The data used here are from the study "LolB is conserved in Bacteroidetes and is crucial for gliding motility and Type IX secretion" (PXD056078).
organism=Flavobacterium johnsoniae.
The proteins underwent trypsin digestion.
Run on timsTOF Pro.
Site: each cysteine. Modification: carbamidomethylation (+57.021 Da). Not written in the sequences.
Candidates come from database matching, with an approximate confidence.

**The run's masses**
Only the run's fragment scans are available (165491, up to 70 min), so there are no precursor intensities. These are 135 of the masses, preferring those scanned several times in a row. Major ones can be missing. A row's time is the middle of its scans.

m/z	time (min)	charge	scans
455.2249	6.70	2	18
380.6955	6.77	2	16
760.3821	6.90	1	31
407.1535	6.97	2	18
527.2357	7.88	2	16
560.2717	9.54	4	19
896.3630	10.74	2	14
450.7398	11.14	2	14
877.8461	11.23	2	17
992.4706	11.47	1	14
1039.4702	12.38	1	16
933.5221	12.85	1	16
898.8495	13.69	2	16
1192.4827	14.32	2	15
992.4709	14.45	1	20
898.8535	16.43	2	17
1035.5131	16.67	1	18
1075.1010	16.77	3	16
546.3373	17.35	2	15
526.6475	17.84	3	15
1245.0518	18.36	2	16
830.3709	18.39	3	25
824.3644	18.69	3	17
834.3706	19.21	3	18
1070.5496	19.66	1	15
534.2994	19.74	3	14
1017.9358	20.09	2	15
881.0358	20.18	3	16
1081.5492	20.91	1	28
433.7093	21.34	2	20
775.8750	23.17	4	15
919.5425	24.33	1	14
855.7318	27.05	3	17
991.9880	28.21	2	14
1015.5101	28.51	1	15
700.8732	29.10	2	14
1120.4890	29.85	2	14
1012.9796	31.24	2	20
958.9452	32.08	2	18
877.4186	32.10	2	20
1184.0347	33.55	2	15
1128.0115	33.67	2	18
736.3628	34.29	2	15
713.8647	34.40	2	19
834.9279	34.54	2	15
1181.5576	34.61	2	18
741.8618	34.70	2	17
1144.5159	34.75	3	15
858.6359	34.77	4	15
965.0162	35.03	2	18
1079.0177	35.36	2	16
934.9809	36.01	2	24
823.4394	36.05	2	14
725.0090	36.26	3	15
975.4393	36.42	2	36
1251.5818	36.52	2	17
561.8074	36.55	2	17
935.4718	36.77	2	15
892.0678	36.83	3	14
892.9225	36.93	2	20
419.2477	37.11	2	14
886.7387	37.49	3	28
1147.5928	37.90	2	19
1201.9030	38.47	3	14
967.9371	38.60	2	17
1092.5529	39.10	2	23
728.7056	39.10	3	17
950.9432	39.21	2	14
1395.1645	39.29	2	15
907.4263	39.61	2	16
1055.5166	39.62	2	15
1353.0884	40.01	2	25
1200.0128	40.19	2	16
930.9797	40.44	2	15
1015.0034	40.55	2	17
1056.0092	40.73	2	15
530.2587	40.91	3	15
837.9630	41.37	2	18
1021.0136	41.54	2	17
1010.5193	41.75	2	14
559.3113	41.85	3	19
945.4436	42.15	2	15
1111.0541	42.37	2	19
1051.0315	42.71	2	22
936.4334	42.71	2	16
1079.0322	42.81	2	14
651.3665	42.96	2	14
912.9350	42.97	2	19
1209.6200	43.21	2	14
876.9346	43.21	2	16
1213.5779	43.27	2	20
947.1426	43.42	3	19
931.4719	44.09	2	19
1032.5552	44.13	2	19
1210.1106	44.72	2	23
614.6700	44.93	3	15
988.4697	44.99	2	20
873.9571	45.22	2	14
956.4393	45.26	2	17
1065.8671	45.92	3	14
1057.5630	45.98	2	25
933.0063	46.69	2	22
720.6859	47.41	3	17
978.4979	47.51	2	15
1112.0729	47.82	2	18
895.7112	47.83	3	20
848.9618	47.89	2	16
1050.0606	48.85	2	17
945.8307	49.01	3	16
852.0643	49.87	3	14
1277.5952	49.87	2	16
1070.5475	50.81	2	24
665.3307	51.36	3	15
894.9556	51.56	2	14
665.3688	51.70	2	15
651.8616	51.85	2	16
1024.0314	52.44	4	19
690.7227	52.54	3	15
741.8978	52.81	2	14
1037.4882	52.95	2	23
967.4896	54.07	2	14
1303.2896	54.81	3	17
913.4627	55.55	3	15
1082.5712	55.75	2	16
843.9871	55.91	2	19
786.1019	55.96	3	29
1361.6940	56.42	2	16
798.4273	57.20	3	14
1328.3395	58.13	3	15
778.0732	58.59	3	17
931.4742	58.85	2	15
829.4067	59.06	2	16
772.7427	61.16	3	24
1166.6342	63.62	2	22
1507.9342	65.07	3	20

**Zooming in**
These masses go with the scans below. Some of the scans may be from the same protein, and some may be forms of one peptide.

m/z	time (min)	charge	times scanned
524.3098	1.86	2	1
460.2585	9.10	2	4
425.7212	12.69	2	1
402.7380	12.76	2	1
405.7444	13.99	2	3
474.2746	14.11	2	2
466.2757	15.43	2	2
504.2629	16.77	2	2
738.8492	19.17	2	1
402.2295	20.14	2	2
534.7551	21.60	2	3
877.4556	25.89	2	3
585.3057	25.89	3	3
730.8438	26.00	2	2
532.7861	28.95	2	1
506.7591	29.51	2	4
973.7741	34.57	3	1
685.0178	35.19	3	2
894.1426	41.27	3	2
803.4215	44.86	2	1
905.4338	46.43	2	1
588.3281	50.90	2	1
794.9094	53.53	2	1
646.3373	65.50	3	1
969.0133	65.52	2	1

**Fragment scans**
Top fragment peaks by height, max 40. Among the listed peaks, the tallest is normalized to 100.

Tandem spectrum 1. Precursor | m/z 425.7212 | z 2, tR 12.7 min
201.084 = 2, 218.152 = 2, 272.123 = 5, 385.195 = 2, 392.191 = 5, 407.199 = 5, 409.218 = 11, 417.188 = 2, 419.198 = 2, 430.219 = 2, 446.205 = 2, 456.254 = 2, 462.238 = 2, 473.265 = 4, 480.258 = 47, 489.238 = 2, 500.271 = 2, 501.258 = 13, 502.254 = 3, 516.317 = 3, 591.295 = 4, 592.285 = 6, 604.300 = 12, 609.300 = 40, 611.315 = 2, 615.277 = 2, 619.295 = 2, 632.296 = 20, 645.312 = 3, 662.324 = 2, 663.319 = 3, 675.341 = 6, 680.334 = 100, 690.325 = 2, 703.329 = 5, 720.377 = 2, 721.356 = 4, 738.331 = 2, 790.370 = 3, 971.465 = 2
Potential peptides:
- AVAEAYAR [probable, 90%]
Protein: Short-chain dehydrogenase/reductase SDR (Fjoh_0075, A5FNW1)
Peak annotations:
y3: 409.22
y4: 480.26
y5: 609.30
y6: 680.33
y3-NH3: 392.19
y5-H2O: 591.30
y6-H2O: 662.32
y6-NH3: 663.32
internal AEA: 272.12

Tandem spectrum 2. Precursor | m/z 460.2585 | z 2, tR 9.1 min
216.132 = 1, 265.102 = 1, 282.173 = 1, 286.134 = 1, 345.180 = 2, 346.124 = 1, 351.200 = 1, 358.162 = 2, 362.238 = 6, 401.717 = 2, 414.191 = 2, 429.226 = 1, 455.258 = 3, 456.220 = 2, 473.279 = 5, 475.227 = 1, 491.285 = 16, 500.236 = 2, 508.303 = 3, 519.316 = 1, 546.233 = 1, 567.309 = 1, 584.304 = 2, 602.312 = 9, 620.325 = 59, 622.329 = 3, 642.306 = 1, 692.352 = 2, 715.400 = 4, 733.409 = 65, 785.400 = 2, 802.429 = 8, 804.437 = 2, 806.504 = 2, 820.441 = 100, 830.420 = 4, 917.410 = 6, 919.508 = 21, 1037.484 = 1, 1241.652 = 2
Potential peptides:
- VSIEESKK [confident, 99%]
Protein: Histone H1 (BKM63_20470, A0A1J7BNQ1)
Peak annotations:
y3: 362.24
y4: 491.29
y5: 620.33
y6: 733.41
y7: 820.44
y4-H2O: 473.28
y5-H2O: 602.31
y6-H2O: 715.40
y7-H2O: 802.43
y7-H2O^2+: 401.72
precursor: 919.51
internal SK: 216.13
internal EES: 346.12

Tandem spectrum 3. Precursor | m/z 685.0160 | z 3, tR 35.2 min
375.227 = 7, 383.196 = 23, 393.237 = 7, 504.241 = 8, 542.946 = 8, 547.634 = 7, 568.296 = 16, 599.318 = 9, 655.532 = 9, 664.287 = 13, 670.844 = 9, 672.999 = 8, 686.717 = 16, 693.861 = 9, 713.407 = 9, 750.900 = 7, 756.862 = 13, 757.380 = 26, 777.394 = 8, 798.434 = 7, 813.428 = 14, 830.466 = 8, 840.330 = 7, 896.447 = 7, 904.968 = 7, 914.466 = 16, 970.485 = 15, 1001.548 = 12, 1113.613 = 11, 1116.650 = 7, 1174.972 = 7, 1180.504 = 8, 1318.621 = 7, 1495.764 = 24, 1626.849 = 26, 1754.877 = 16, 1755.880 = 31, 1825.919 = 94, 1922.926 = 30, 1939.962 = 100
Potential peptides:
- INAEIETFKTESDSLVEK [confident, 99%]
Protein: a variant or close relative of Histone H1 (BKM63_20470, A0A1J7BNQ1)
Peak annotations:
y3: 375.23
y7: 777.39
y9^2+: 504.24
y10^2+: 568.30
y13^2+: 756.86
y14^2+: 813.43
y15: 1754.88
y16: 1825.92
y17: 1939.96
y17^2+: 970.49
y17-NH3: 1922.93
y15 iso1: 1755.88

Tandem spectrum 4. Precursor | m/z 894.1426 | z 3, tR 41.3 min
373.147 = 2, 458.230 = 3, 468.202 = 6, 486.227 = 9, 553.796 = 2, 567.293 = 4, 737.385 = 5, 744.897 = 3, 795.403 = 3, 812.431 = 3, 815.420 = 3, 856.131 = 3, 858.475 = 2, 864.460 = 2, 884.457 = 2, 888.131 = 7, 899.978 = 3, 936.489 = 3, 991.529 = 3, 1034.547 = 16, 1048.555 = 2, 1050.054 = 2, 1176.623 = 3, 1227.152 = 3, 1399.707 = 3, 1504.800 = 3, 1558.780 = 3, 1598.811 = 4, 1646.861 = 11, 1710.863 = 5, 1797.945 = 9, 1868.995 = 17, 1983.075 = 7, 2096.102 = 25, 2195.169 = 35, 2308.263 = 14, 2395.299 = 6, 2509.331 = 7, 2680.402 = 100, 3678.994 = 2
Potential peptides:
- NGGGSIVNIASIHGQVAAPLSPAYTASK [probable, 90%]
Protein: Short-chain dehydrogenase/reductase SDR (Fjoh_0075, A5FNW1)
Peak annotations:
y7: 737.39
y10: 1034.55
y12: 1176.62
y18: 1797.95
y19: 1869.00
y20^2+: 991.53
y21: 2096.10
y21^2+: 1048.56
y22: 2195.17
y23: 2308.26
y24: 2395.30
y26: 2509.33
b5: 373.15
b6: 486.23
b9: 812.43
b16: 1504.80
b18: 1646.86
b7-H2O: 567.29
b9-NH3: 795.40
b17-NH3: 1558.78
b18-NH3^2+: 815.42
precursor-H2O^3+: 888.13
precursor: 2680.40

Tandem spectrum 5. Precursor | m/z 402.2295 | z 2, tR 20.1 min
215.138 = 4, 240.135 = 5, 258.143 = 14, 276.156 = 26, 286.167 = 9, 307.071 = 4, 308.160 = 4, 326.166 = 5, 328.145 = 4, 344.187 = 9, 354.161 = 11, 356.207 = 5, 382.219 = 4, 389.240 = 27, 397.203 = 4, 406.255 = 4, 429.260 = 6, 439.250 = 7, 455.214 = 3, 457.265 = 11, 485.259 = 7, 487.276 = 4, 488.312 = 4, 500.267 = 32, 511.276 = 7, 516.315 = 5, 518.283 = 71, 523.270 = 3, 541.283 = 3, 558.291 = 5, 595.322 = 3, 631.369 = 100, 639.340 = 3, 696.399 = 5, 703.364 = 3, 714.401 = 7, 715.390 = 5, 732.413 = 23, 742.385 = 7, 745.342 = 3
Potential peptides:
- ATLEIEK [confident, 99%]
Protein: Histone H1 (BKM63_20470, A0A1J7BNQ1)
Peak annotations:
y2: 276.16
y3: 389.24
y4: 518.28
y5: 631.37
y6: 732.41
y2-H2O: 258.14
y4-H2O: 500.27
y6-H2O: 714.40
y6-NH3: 715.39
b6-H2O: 639.34
internal TL: 215.14
internal TLEI: 457.27
internal LEIE: 485.26

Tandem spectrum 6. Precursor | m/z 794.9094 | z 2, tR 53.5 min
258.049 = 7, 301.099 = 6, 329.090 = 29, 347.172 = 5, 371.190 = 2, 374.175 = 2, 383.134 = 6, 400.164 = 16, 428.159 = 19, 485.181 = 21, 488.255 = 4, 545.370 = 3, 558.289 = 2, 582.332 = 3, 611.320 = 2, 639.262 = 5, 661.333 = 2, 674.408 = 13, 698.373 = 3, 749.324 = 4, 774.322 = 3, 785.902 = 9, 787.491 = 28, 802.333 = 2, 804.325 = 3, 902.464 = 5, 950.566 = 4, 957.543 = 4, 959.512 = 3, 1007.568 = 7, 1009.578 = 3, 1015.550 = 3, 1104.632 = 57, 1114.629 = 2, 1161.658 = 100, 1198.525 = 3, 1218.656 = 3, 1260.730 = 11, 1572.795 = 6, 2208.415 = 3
Potential peptides:
- CN(-17.03)AVGPGYIETALLK [likely, 75%]
Protein: Short-chain dehydrogenase/reductase SDR (Fjoh_0075, A5FNW1), if the peptide is right
Peak annotations:
y5: 545.37
y6: 674.41
y7: 787.49
y8: 950.57
y9: 1007.57
y10: 1104.63
y11: 1161.66
y12: 1260.73
b3: 329.09
b4: 428.16
b5: 485.18
b7: 639.26
b8: 802.33
b12-H2O: 1198.53
a3: 301.10
a4: 400.16
a8: 774.32
precursor-H2O^2+: 785.90

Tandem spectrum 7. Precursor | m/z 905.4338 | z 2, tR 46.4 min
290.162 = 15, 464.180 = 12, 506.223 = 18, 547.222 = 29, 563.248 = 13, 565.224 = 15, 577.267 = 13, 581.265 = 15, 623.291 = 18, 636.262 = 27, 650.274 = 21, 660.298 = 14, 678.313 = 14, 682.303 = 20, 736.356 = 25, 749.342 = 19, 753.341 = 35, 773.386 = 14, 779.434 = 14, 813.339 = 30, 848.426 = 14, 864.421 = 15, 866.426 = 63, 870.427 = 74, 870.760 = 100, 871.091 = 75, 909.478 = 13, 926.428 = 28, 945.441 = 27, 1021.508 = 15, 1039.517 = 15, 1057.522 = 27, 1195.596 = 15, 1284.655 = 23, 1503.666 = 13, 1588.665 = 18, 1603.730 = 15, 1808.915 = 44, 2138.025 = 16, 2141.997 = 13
Potential peptides:
- SSFTTGSYIIADGGYTAV [possible, 60%]
Protein: Short-chain dehydrogenase/reductase SDR (Fjoh_0075, A5FNW1), if the peptide is right
Peak annotations:
y7: 682.30
y8: 753.34
y9: 866.43
b10: 1057.52
b5-H2O: 506.22
b6-H2O: 563.25
b7-H2O: 650.27
b8-H2O: 813.34
b9-H2O: 926.43
b10-H2O: 1039.52
b16-H2O: 1603.73

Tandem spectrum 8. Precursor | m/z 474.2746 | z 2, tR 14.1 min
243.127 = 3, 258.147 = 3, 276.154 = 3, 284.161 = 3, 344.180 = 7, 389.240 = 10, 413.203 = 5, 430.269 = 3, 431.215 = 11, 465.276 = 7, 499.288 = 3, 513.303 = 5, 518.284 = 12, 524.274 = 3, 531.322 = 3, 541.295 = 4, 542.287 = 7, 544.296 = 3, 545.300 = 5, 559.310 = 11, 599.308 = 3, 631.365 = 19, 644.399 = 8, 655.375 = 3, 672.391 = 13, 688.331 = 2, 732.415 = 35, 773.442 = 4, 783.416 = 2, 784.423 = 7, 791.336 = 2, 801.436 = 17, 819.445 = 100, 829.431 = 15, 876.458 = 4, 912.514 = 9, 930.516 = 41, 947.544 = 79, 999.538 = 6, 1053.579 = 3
Potential peptides:
- KSTLEIEK [confident, 99%]
Protein: a variant or close relative of Histone H1 (BKM63_20470, A0A1J7BNQ1)
Peak annotations:
y2: 276.15
y3: 389.24
y4: 518.28
y5: 631.37
y6: 732.42
y7: 819.45
b4: 430.27
b5: 559.31
b6: 672.39
b7: 801.44
y2-H2O: 258.15
b5-H2O: 541.30
b5-NH3: 542.29
b6-NH3: 655.38
b7-H2O: 783.42
a6: 644.40
a7: 773.44
precursor-H2O^2+: 465.28
precursor: 947.54
internal TLE: 344.18
internal STLE: 431.22

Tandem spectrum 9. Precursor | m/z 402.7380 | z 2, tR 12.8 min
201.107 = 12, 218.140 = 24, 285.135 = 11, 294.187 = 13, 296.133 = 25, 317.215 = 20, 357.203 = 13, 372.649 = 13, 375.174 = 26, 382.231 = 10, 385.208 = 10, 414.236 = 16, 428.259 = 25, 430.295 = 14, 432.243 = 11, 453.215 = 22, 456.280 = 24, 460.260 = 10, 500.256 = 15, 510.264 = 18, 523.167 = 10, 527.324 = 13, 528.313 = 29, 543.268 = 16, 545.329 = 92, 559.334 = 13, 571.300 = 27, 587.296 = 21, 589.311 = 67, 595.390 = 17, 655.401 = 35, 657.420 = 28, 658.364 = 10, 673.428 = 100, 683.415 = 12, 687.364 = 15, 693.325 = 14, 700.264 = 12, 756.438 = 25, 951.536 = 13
Potential peptides:
- MKDLVAK [likely, 80%]
Protein: a variant or close relative of Histone H1 (BKM63_20470, A0A1J7BNQ1), if the peptide is right
Peak annotations:
y3: 317.22
y4: 430.30
y5: 545.33
y6: 673.43
b3: 375.17
b6: 658.36
y5-H2O: 527.32
y5-NH3: 528.31
y6-H2O: 655.40
internal KDLV: 456.28

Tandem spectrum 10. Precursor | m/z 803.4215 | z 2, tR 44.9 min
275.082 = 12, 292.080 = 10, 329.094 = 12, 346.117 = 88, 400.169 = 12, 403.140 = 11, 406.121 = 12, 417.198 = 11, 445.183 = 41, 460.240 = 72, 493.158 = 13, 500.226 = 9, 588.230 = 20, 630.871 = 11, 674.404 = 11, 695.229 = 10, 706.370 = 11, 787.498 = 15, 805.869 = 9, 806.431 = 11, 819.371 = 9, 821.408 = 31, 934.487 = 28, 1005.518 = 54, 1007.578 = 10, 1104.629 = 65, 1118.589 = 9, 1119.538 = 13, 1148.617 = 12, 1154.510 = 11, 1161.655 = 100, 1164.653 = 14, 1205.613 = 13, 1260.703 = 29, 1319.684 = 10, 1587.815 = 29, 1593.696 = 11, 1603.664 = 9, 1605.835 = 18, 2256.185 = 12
Potential peptides:
- CNAVGPGYIETALLK [confident, 99%]
Protein: Short-chain dehydrogenase/reductase SDR (Fjoh_0075, A5FNW1)
Peak annotations:
y6: 674.40
y7: 787.50
y9: 1007.58
y10: 1104.63
y11: 1161.66
y12: 1260.70
y12^2+: 630.87
b2: 275.08
b3: 346.12
b4: 445.18
b3-NH3: 329.09
precursor: 1605.84

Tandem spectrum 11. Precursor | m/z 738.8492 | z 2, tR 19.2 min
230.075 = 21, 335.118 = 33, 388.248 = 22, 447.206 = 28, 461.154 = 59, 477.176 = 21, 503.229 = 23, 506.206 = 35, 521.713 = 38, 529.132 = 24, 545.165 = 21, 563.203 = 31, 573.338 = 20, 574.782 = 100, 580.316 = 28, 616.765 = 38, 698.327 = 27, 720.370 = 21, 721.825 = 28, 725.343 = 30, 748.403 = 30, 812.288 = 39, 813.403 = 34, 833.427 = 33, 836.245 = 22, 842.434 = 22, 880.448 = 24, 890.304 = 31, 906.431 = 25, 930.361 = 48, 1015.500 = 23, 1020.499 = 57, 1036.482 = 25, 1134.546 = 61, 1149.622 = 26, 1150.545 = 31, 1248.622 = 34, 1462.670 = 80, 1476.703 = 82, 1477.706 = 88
Potential peptides:
- DNLNNDAM(+15.99)NAVAAK [probable, 90%]
Protein: Short-chain dehydrogenase/reductase SDR (Fjoh_0075, A5FNW1)
Peak annotations:
y4: 388.25
y6: 573.34
y7: 720.37
y9: 906.43
b2: 230.08
y9-CH4SO: 842.43

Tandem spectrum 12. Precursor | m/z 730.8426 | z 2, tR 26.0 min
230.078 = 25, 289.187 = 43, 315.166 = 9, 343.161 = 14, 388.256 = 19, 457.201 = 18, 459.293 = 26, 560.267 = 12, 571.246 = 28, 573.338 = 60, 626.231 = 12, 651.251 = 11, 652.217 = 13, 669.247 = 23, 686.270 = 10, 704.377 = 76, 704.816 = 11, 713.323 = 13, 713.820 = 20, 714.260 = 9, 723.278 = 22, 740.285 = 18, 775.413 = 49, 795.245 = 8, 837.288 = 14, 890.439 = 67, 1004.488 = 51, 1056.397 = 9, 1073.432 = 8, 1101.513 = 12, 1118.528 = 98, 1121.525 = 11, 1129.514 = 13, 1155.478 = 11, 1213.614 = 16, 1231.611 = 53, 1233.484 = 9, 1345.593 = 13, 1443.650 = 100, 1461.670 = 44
Relative to scan 11, this peptide measures about 16.01 Da lighter. Shared peaks include that scan's b2, y4 and y6.
Potential peptides:
- DNLNNDAMNAVAAK [confident, 99%]
Protein: Short-chain dehydrogenase/reductase SDR (Fjoh_0075, A5FNW1)
Peak annotations:
y3: 289.19
y4: 388.26
y5: 459.29
y6: 573.34
y7: 704.38
y8: 775.41
y9: 890.44
y10: 1004.49
y11: 1118.53
y12: 1231.61
b2: 230.08
b3: 343.16
b4: 457.20
b5: 571.25
b6: 686.27
b10: 1073.43
b6-NH3: 669.25
b7-NH3: 740.29
b10-NH3: 1056.40
b11-NH3: 1155.48
a3: 315.17

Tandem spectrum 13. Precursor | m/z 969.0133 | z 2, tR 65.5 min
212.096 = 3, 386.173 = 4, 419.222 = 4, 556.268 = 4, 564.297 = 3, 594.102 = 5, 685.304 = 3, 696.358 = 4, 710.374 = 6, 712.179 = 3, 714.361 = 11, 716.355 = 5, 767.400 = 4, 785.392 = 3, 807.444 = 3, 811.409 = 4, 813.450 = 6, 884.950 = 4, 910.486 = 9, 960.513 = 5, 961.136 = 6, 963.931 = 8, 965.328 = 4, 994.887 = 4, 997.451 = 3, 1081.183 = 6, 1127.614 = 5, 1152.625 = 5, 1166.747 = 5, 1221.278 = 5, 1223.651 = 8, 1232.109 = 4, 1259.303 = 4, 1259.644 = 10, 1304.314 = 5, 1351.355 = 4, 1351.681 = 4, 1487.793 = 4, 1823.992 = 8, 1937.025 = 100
Potential peptides:
- LGTAEEIAELVTFLSSEK [probable, 90%]
Protein: Short-chain dehydrogenase/reductase SDR (Fjoh_0075, A5FNW1)
Peak annotations:
y6: 710.37
y7: 811.41
y8: 910.49
y10: 1152.63
y11: 1223.65
b7: 714.36
b8: 785.39
b14: 1487.79
b7-H2O: 696.36
b8-H2O: 767.40
precursor-NH3^2+: 960.51

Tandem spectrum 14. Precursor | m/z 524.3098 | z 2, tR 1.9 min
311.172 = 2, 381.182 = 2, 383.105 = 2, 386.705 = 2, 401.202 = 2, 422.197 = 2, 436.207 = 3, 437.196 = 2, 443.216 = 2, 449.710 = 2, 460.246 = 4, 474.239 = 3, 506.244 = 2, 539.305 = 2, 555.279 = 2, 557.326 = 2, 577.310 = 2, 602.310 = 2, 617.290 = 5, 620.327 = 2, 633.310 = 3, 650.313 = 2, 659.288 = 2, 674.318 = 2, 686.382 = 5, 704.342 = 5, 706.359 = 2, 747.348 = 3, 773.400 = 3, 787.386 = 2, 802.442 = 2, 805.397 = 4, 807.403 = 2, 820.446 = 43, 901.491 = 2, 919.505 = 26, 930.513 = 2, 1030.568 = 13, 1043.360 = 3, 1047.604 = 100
Potential peptides:
- KVSIEESKK [confident, 99%]
Protein: Histone H1 (BKM63_20470, A0A1J7BNQ1)
Peak annotations:
y5: 620.33
y7: 820.45
y8: 919.51
b5: 557.33
b6: 686.38
b7: 773.40
b8: 901.49
y5-H2O: 602.31
y7-H2O: 802.44
precursor: 1047.60

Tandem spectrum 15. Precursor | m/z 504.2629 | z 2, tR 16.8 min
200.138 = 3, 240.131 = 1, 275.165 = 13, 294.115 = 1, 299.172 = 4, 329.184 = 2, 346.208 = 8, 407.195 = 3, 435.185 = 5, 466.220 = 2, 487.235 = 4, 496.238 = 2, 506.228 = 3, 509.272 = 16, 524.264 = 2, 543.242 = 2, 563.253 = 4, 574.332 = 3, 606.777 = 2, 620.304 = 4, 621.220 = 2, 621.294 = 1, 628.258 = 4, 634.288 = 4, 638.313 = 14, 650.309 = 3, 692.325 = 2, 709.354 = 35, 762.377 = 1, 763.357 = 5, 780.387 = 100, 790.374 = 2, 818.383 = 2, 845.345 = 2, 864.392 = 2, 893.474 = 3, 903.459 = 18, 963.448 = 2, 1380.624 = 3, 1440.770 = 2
Potential peptides:
- NIAAEYAQK [confident, 99%]
Protein: Short-chain dehydrogenase/reductase SDR (Fjoh_0075, A5FNW1)
Peak annotations:
y3: 346.21
y4: 509.27
y5: 638.31
y6: 709.35
y7: 780.39
y8: 893.47
b3: 299.17
y3-NH3: 329.18
y5-H2O: 620.30
y5-NH3: 621.29
y6-NH3: 692.33
y7-H2O: 762.38
y7-NH3: 763.36
a2: 200.14
internal AAEY: 435.19

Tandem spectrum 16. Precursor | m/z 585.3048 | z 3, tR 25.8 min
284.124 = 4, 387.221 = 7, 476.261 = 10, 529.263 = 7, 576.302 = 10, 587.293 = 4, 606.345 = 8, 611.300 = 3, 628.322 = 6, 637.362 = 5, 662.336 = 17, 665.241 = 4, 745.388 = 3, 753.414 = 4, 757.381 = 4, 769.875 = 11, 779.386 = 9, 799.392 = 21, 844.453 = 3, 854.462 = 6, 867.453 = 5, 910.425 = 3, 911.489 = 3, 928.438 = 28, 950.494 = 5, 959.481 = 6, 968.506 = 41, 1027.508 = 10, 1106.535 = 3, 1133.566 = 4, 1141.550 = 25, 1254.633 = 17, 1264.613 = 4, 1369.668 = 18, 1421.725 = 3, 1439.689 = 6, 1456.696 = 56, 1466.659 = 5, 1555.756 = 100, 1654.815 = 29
Potential peptides:
- VVVSDINVEHGEETVK [confident, 99%]
Protein: Short-chain dehydrogenase/reductase SDR (Fjoh_0075, A5FNW1)
Peak annotations:
y6: 662.34
y7: 799.39
y8: 928.44
y9: 1027.51
y10: 1141.55
y11: 1254.63
y12: 1369.67
y13: 1456.70
y14: 1555.76
y15: 1654.82
y8-H2O: 910.43
y14-NH3^2+: 769.88

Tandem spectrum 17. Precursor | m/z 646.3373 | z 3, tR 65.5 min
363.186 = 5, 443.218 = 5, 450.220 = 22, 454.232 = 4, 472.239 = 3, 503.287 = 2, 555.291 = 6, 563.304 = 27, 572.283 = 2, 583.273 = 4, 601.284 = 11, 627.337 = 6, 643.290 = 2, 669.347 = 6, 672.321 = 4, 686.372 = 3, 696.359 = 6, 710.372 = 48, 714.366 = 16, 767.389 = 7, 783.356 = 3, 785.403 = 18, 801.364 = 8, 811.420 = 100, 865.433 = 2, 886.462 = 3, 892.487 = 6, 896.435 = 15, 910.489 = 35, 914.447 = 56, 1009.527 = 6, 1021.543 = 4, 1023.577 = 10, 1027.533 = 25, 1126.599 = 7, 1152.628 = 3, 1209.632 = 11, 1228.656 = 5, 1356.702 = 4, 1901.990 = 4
The same neutral mass as scan 13, at another charge and at about the same time. The peaks in common include that scan's b7, b8, y6, y7 and y8.
Potential peptides:
- LGTAEEIAELVTFLSSEK [confident, 99%]
Protein: Short-chain dehydrogenase/reductase SDR (Fjoh_0075, A5FNW1)
Peak annotations:
y3: 363.19
y4: 450.22
y5: 563.30
y6: 710.37
y7: 811.42
y8: 910.49
y9: 1023.58
b5: 472.24
b6: 601.28
b7: 714.37
b8: 785.40
b9: 914.45
b10: 1027.53
b11: 1126.60
y8-H2O: 892.49
y9-H2O^2+: 503.29
b5-H2O: 454.23
b6-H2O: 583.27
b7-H2O: 696.36
b8-H2O: 767.39
b9-H2O: 896.44
b10-H2O: 1009.53
b12-H2O: 1209.63
b13-H2O: 1356.70
a7: 686.37

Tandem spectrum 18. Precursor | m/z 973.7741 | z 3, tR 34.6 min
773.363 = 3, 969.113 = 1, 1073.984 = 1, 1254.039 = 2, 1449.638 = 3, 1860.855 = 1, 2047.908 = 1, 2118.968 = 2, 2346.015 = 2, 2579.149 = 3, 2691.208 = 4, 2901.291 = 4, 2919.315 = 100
Potential peptides:
- LDIACNNAGMGGPAKPTGEYEPEAWDR [possible, 60%]
Protein: Short-chain dehydrogenase/reductase SDR (Fjoh_0075, A5FNW1), if the peptide is right
Peak annotations:
y6: 773.36
y12: 1449.64
y20: 2118.97
y23^2+: 1254.04
y25: 2691.21
b21^2+: 1073.98
precursor: 2919.32

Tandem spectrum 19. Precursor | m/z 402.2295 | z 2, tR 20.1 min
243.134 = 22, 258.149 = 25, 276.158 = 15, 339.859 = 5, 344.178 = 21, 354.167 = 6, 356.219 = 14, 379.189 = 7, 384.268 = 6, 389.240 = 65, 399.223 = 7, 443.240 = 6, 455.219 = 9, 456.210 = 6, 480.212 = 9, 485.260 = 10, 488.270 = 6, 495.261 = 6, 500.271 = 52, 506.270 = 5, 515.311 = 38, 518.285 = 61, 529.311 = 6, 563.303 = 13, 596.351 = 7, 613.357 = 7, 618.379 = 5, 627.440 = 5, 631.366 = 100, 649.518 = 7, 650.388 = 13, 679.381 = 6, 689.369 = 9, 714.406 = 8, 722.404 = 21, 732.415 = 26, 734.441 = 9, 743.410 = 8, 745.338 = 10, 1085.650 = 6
The same precursor as scan 5 and at about the same time. Recurring here: scan 5's y2, y3, y4, y5 and y6.
Potential peptides:
- ATLEIEK [confident, 99%]
Protein: Histone H1 (BKM63_20470, A0A1J7BNQ1)
Peak annotations:
y2: 276.16
y3: 389.24
y4: 518.29
y5: 631.37
y6: 732.42
y2-H2O: 258.15
y4-H2O: 500.27
y5-H2O: 613.36
y6-H2O: 714.41
internal LE: 243.13
internal LEI: 356.22
internal LEIE: 485.26

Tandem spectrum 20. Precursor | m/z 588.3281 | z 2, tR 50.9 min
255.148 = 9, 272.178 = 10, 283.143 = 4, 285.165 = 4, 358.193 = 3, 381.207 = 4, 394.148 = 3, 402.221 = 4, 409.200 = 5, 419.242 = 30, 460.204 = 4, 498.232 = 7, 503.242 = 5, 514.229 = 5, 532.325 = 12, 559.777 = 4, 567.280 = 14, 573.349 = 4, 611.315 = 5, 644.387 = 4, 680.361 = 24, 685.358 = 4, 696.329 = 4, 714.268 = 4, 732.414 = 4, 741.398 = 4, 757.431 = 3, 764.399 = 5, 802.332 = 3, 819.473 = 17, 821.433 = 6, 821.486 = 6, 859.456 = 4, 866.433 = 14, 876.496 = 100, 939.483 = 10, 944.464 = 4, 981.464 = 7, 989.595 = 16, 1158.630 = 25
Potential peptides:
- WLGSSLIPFR [confident, 99%]
Protein: Sodium/hydrogen exchanger (Fjoh_4412, A5FBJ8)
Peak annotations:
y3: 419.24
y4: 532.33
y7: 819.47
y8: 876.50
y9: 989.60
b7: 757.43
y3-NH3: 402.22
a2: 272.18

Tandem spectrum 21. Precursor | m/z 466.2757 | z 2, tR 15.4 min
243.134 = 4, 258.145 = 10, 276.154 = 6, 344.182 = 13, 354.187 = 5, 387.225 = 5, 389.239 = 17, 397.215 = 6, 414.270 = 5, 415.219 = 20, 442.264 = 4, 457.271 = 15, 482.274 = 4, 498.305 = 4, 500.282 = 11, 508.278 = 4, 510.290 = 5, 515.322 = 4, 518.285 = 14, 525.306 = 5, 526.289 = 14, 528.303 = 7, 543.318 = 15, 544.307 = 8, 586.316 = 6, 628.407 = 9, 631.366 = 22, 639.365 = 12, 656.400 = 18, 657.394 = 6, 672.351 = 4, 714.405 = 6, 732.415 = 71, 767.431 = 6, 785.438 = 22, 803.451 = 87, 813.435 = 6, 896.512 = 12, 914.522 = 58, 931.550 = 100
Against scan 5, the neutral mass is about 128.09 Da heavier. Shared peaks include that scan's y2, y3, y4, y5 and y6.
Potential peptides:
- KATLEIEK [confident, 99%]
Protein: Histone H1 (BKM63_20470, A0A1J7BNQ1)
Peak annotations:
y2: 276.15
y3: 389.24
y4: 518.29
y5: 631.37
y6: 732.42
y7: 803.45
b4: 414.27
b5: 543.32
b6: 656.40
b7: 785.44
y2-H2O: 258.15
y6-H2O: 714.41
b5-H2O: 525.31
b5-NH3: 526.29
b6-NH3: 639.37
b7-H2O: 767.43
a5: 515.32
a6: 628.41
precursor-H2O^2+: 457.27
precursor: 931.55
internal LE: 243.13
internal TLE: 344.18
internal ATLE: 415.22

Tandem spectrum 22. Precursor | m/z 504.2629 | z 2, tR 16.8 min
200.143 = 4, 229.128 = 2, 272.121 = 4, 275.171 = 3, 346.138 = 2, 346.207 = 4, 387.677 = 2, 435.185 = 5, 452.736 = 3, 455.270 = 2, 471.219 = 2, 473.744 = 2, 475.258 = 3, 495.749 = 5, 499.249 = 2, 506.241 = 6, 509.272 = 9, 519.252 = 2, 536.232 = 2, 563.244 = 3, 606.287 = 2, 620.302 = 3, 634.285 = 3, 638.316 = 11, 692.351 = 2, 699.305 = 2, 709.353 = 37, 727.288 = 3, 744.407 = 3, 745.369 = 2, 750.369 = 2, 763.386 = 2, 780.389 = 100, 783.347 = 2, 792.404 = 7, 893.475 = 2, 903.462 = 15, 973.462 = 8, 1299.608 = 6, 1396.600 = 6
Same precursor as scan 15 and at about the same time. Shared peaks include scan 15's y3, y4, y5, y6, y7 and y8.
Potential peptides:
- NIAAEYAQK [confident, 99%]
Protein: Short-chain dehydrogenase/reductase SDR (Fjoh_0075, A5FNW1)
Peak annotations:
y2: 275.17
y3: 346.21
y4: 509.27
y5: 638.32
y6: 709.35
y7: 780.39
y8: 893.48
b5: 499.25
y5-H2O: 620.30
a2: 200.14
precursor-NH3^2+: 495.75
internal AAEY: 435.19

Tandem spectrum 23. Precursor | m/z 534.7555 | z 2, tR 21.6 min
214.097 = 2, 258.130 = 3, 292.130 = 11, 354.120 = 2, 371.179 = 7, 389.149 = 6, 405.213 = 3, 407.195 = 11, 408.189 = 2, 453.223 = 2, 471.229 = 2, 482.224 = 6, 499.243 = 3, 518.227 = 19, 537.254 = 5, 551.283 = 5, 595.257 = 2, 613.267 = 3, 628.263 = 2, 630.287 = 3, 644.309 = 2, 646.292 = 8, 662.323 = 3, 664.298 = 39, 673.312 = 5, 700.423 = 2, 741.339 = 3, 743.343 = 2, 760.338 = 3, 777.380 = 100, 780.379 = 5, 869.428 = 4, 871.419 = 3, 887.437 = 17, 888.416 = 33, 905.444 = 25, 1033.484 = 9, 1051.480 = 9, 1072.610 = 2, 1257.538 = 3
Potential peptides:
- YQLEQMEK [confident, 99%]
Protein: Short-chain dehydrogenase/reductase SDR (Fjoh_0075, A5FNW1)
Peak annotations:
y3: 407.20
y5: 664.30
y6: 777.38
y7: 905.44
y7^2+: 453.22
b2: 292.13
b3: 405.21
b5: 662.32
y4-NH3: 518.23
y5-H2O: 646.29
y7-H2O: 887.44
y7-NH3: 888.42
b5-H2O: 644.31
internal EQM: 389.15

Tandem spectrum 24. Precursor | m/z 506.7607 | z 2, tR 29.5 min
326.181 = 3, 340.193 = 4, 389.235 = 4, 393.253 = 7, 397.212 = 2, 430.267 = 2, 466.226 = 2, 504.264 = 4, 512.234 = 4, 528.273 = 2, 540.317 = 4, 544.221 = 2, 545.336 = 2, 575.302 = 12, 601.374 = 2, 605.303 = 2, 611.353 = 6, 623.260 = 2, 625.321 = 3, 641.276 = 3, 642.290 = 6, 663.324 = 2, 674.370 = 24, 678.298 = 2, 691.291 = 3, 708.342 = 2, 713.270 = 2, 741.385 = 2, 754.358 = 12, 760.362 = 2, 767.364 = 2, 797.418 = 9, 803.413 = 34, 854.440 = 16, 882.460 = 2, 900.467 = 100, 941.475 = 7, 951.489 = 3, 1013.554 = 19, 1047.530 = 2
Potential peptides:
- ASGGEAFFVK [confident, 99%]
Protein: Short-chain dehydrogenase/reductase SDR (Fjoh_0075, A5FNW1)
Peak annotations:
y3: 393.25
y4: 540.32
y5: 611.35
y7: 797.42
y8: 854.44
y9: 941.48
Another precursor seems to contribute: LPEVADEIK [z=2] - y4 504.26, y5 575.30, b6 625.32, y6 674.37, b7 754.36, y7 803.41, y8 900.47

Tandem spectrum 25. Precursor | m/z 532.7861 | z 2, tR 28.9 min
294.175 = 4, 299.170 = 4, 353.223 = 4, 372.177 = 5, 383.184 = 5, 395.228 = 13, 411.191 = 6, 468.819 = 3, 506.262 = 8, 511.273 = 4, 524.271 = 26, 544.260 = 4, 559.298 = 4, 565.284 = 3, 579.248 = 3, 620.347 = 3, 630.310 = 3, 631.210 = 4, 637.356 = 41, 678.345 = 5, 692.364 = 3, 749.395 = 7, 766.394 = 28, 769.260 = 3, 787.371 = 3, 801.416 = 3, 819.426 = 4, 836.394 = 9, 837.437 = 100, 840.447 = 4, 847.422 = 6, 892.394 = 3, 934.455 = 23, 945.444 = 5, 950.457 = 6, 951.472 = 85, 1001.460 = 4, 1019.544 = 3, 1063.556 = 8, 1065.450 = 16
Against scan 3, the neutral mass is about 988.47 Da lighter. Shifted by that mass: that scan's y15 to 766.39 (y6 here), y16 to 837.44 (y7 here), y17 to 951.47 (y8 here).
Potential peptides:
- INAEIETFK [confident, 99%]
Protein: Histone H1 (BKM63_20470, A0A1J7BNQ1)
Peak annotations:
y3: 395.23
y4: 524.27
y5: 637.36
y6: 766.39
y7: 837.44
y8: 951.47
b3: 299.17
y4-H2O: 506.26
y7-H2O: 819.43
y8-NH3: 934.46
b4-NH3: 411.19
internal EIE: 372.18

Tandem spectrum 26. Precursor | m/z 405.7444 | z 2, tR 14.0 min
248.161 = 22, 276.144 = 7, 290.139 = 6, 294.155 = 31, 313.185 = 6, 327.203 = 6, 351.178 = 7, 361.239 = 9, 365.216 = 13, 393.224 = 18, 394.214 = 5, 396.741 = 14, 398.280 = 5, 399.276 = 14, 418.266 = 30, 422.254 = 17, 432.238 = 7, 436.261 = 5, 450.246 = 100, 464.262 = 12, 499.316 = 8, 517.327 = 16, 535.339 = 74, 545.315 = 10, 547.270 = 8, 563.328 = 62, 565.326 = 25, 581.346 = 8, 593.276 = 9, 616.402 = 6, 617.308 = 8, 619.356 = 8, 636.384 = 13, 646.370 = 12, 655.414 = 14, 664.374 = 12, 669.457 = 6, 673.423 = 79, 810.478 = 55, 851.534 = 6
Potential peptides:
- HGVVGLTK [confident, 99%]
Protein: Short-chain dehydrogenase/reductase SDR (Fjoh_0075, A5FNW1)
Peak annotations:
y2: 248.16
y3: 361.24
y4: 418.27
y5: 517.33
y6: 616.40
y7: 673.42
b3: 294.16
b4: 393.22
b5: 450.25
b6: 563.33
b7: 664.37
y5-H2O: 499.32
y7-H2O: 655.41
b3-H2O: 276.14
b5-H2O: 432.24
b6-H2O: 545.32
b7-H2O: 646.37
a7: 636.38
precursor-H2O^2+: 396.74
precursor: 810.48
internal GVVG: 313.19

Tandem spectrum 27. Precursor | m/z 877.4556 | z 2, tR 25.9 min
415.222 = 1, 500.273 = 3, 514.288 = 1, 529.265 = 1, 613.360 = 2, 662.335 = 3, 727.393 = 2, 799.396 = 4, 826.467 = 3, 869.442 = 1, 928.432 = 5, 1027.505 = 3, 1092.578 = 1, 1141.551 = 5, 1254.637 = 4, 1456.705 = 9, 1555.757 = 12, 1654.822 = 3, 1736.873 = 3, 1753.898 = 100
The same neutral mass as scan 16, in a different charge state and at about the same time. Recurring here: scan 16's y7, y8, y9, y10, y11, y13, y14 and y15.
Potential peptides:
- VVVSDINVEHGEETVK [confident, 99%]
Protein: Short-chain dehydrogenase/reductase SDR (Fjoh_0075, A5FNW1)
Peak annotations:
y6: 662.34
y7: 799.40
y8: 928.43
y9: 1027.51
y10: 1141.55
y11: 1254.64
y13: 1456.71
y14: 1555.76
y15: 1654.82
b5: 500.27
b6: 613.36
b7: 727.39
b8: 826.47
b10: 1092.58
precursor: 1753.90
internal VSDI: 415.22

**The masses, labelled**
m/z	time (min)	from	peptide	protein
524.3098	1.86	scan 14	KVSIEESKK	Histone H1 (A0A1J7BNQ1)
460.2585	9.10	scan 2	VSIEESKK	Histone H1 (A0A1J7BNQ1)
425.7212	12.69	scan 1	AVAEAYAR	Short-chain dehydrogenase/reductase SDR (A5FNW1)
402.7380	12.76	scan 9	MKDLVAK (uncertain)	a variant or close relative of Histone H1 (A0A1J7BNQ1), if the peptide is right
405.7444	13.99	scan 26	HGVVGLTK	Short-chain dehydrogenase/reductase SDR (A5FNW1)
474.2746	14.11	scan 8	KSTLEIEK	a variant or close relative of Histone H1 (A0A1J7BNQ1)
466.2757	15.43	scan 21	KATLEIEK	Histone H1 (A0A1J7BNQ1)
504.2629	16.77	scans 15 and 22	NIAAEYAQK	Short-chain dehydrogenase/reductase SDR (A5FNW1)
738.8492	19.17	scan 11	DNLNNDAM(+15.99)NAVAAK	Short-chain dehydrogenase/reductase SDR (A5FNW1)
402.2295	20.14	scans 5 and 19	ATLEIEK	Histone H1 (A0A1J7BNQ1)
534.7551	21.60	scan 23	YQLEQMEK	Short-chain dehydrogenase/reductase SDR (A5FNW1)
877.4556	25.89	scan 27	VVVSDINVEHGEETVK	Short-chain dehydrogenase/reductase SDR (A5FNW1)
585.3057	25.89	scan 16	VVVSDINVEHGEETVK	Short-chain dehydrogenase/reductase SDR (A5FNW1)
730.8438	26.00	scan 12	DNLNNDAMNAVAAK	Short-chain dehydrogenase/reductase SDR (A5FNW1)
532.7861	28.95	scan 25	INAEIETFK	Histone H1 (A0A1J7BNQ1)
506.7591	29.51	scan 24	ASGGEAFFVK	Short-chain dehydrogenase/reductase SDR (A5FNW1)
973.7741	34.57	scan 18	LDIACNNAGMGGPAKPTGEYEPEAWDR (uncertain)	Short-chain dehydrogenase/reductase SDR (A5FNW1), if the peptide is right
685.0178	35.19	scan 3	INAEIETFKTESDSLVEK	a variant or close relative of Histone H1 (A0A1J7BNQ1)
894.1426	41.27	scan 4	NGGGSIVNIASIHGQVAAPLSPAYTASK	Short-chain dehydrogenase/reductase SDR (A5FNW1)
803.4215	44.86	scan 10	CNAVGPGYIETALLK	Short-chain dehydrogenase/reductase SDR (A5FNW1)
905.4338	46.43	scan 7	SSFTTGSYIIADGGYTAV (uncertain)	Short-chain dehydrogenase/reductase SDR (A5FNW1), if the peptide is right
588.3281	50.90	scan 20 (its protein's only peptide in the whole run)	WLGSSLIPFR	Sodium/hydrogen exchanger (A5FBJ8) (rests on one peptide)
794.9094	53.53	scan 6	CN(-17.03)AVGPGYIETALLK (uncertain)	Short-chain dehydrogenase/reductase SDR (A5FNW1), if the peptide is right
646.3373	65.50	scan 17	LGTAEEIAELVTFLSSEK	Short-chain dehydrogenase/reductase SDR (A5FNW1)
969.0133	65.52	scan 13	LGTAEEIAELVTFLSSEK	Short-chain dehydrogenase/reductase SDR (A5FNW1)

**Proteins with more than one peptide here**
- Scans 1, 4, 10, 11, 12, 13, 15, 16, 17, 22, 23, 24, 26 and 27: 10 peptides of Short-chain dehydrogenase/reductase SDR (Fjoh_0075, A5FNW1). These scans cover residues 21-28, 33-48, 52-61, 125-177, 181-209 and 215-232 of its 250 residues. Scans 6, 7 and 18 may belong here too.
- Scans 2, 3, 5, 8, 14, 19, 21 and 25: 7 peptides of Histone H1 (BKM63_20470, A0A1J7BNQ1) or of its close relatives. Scan 9 may belong here too.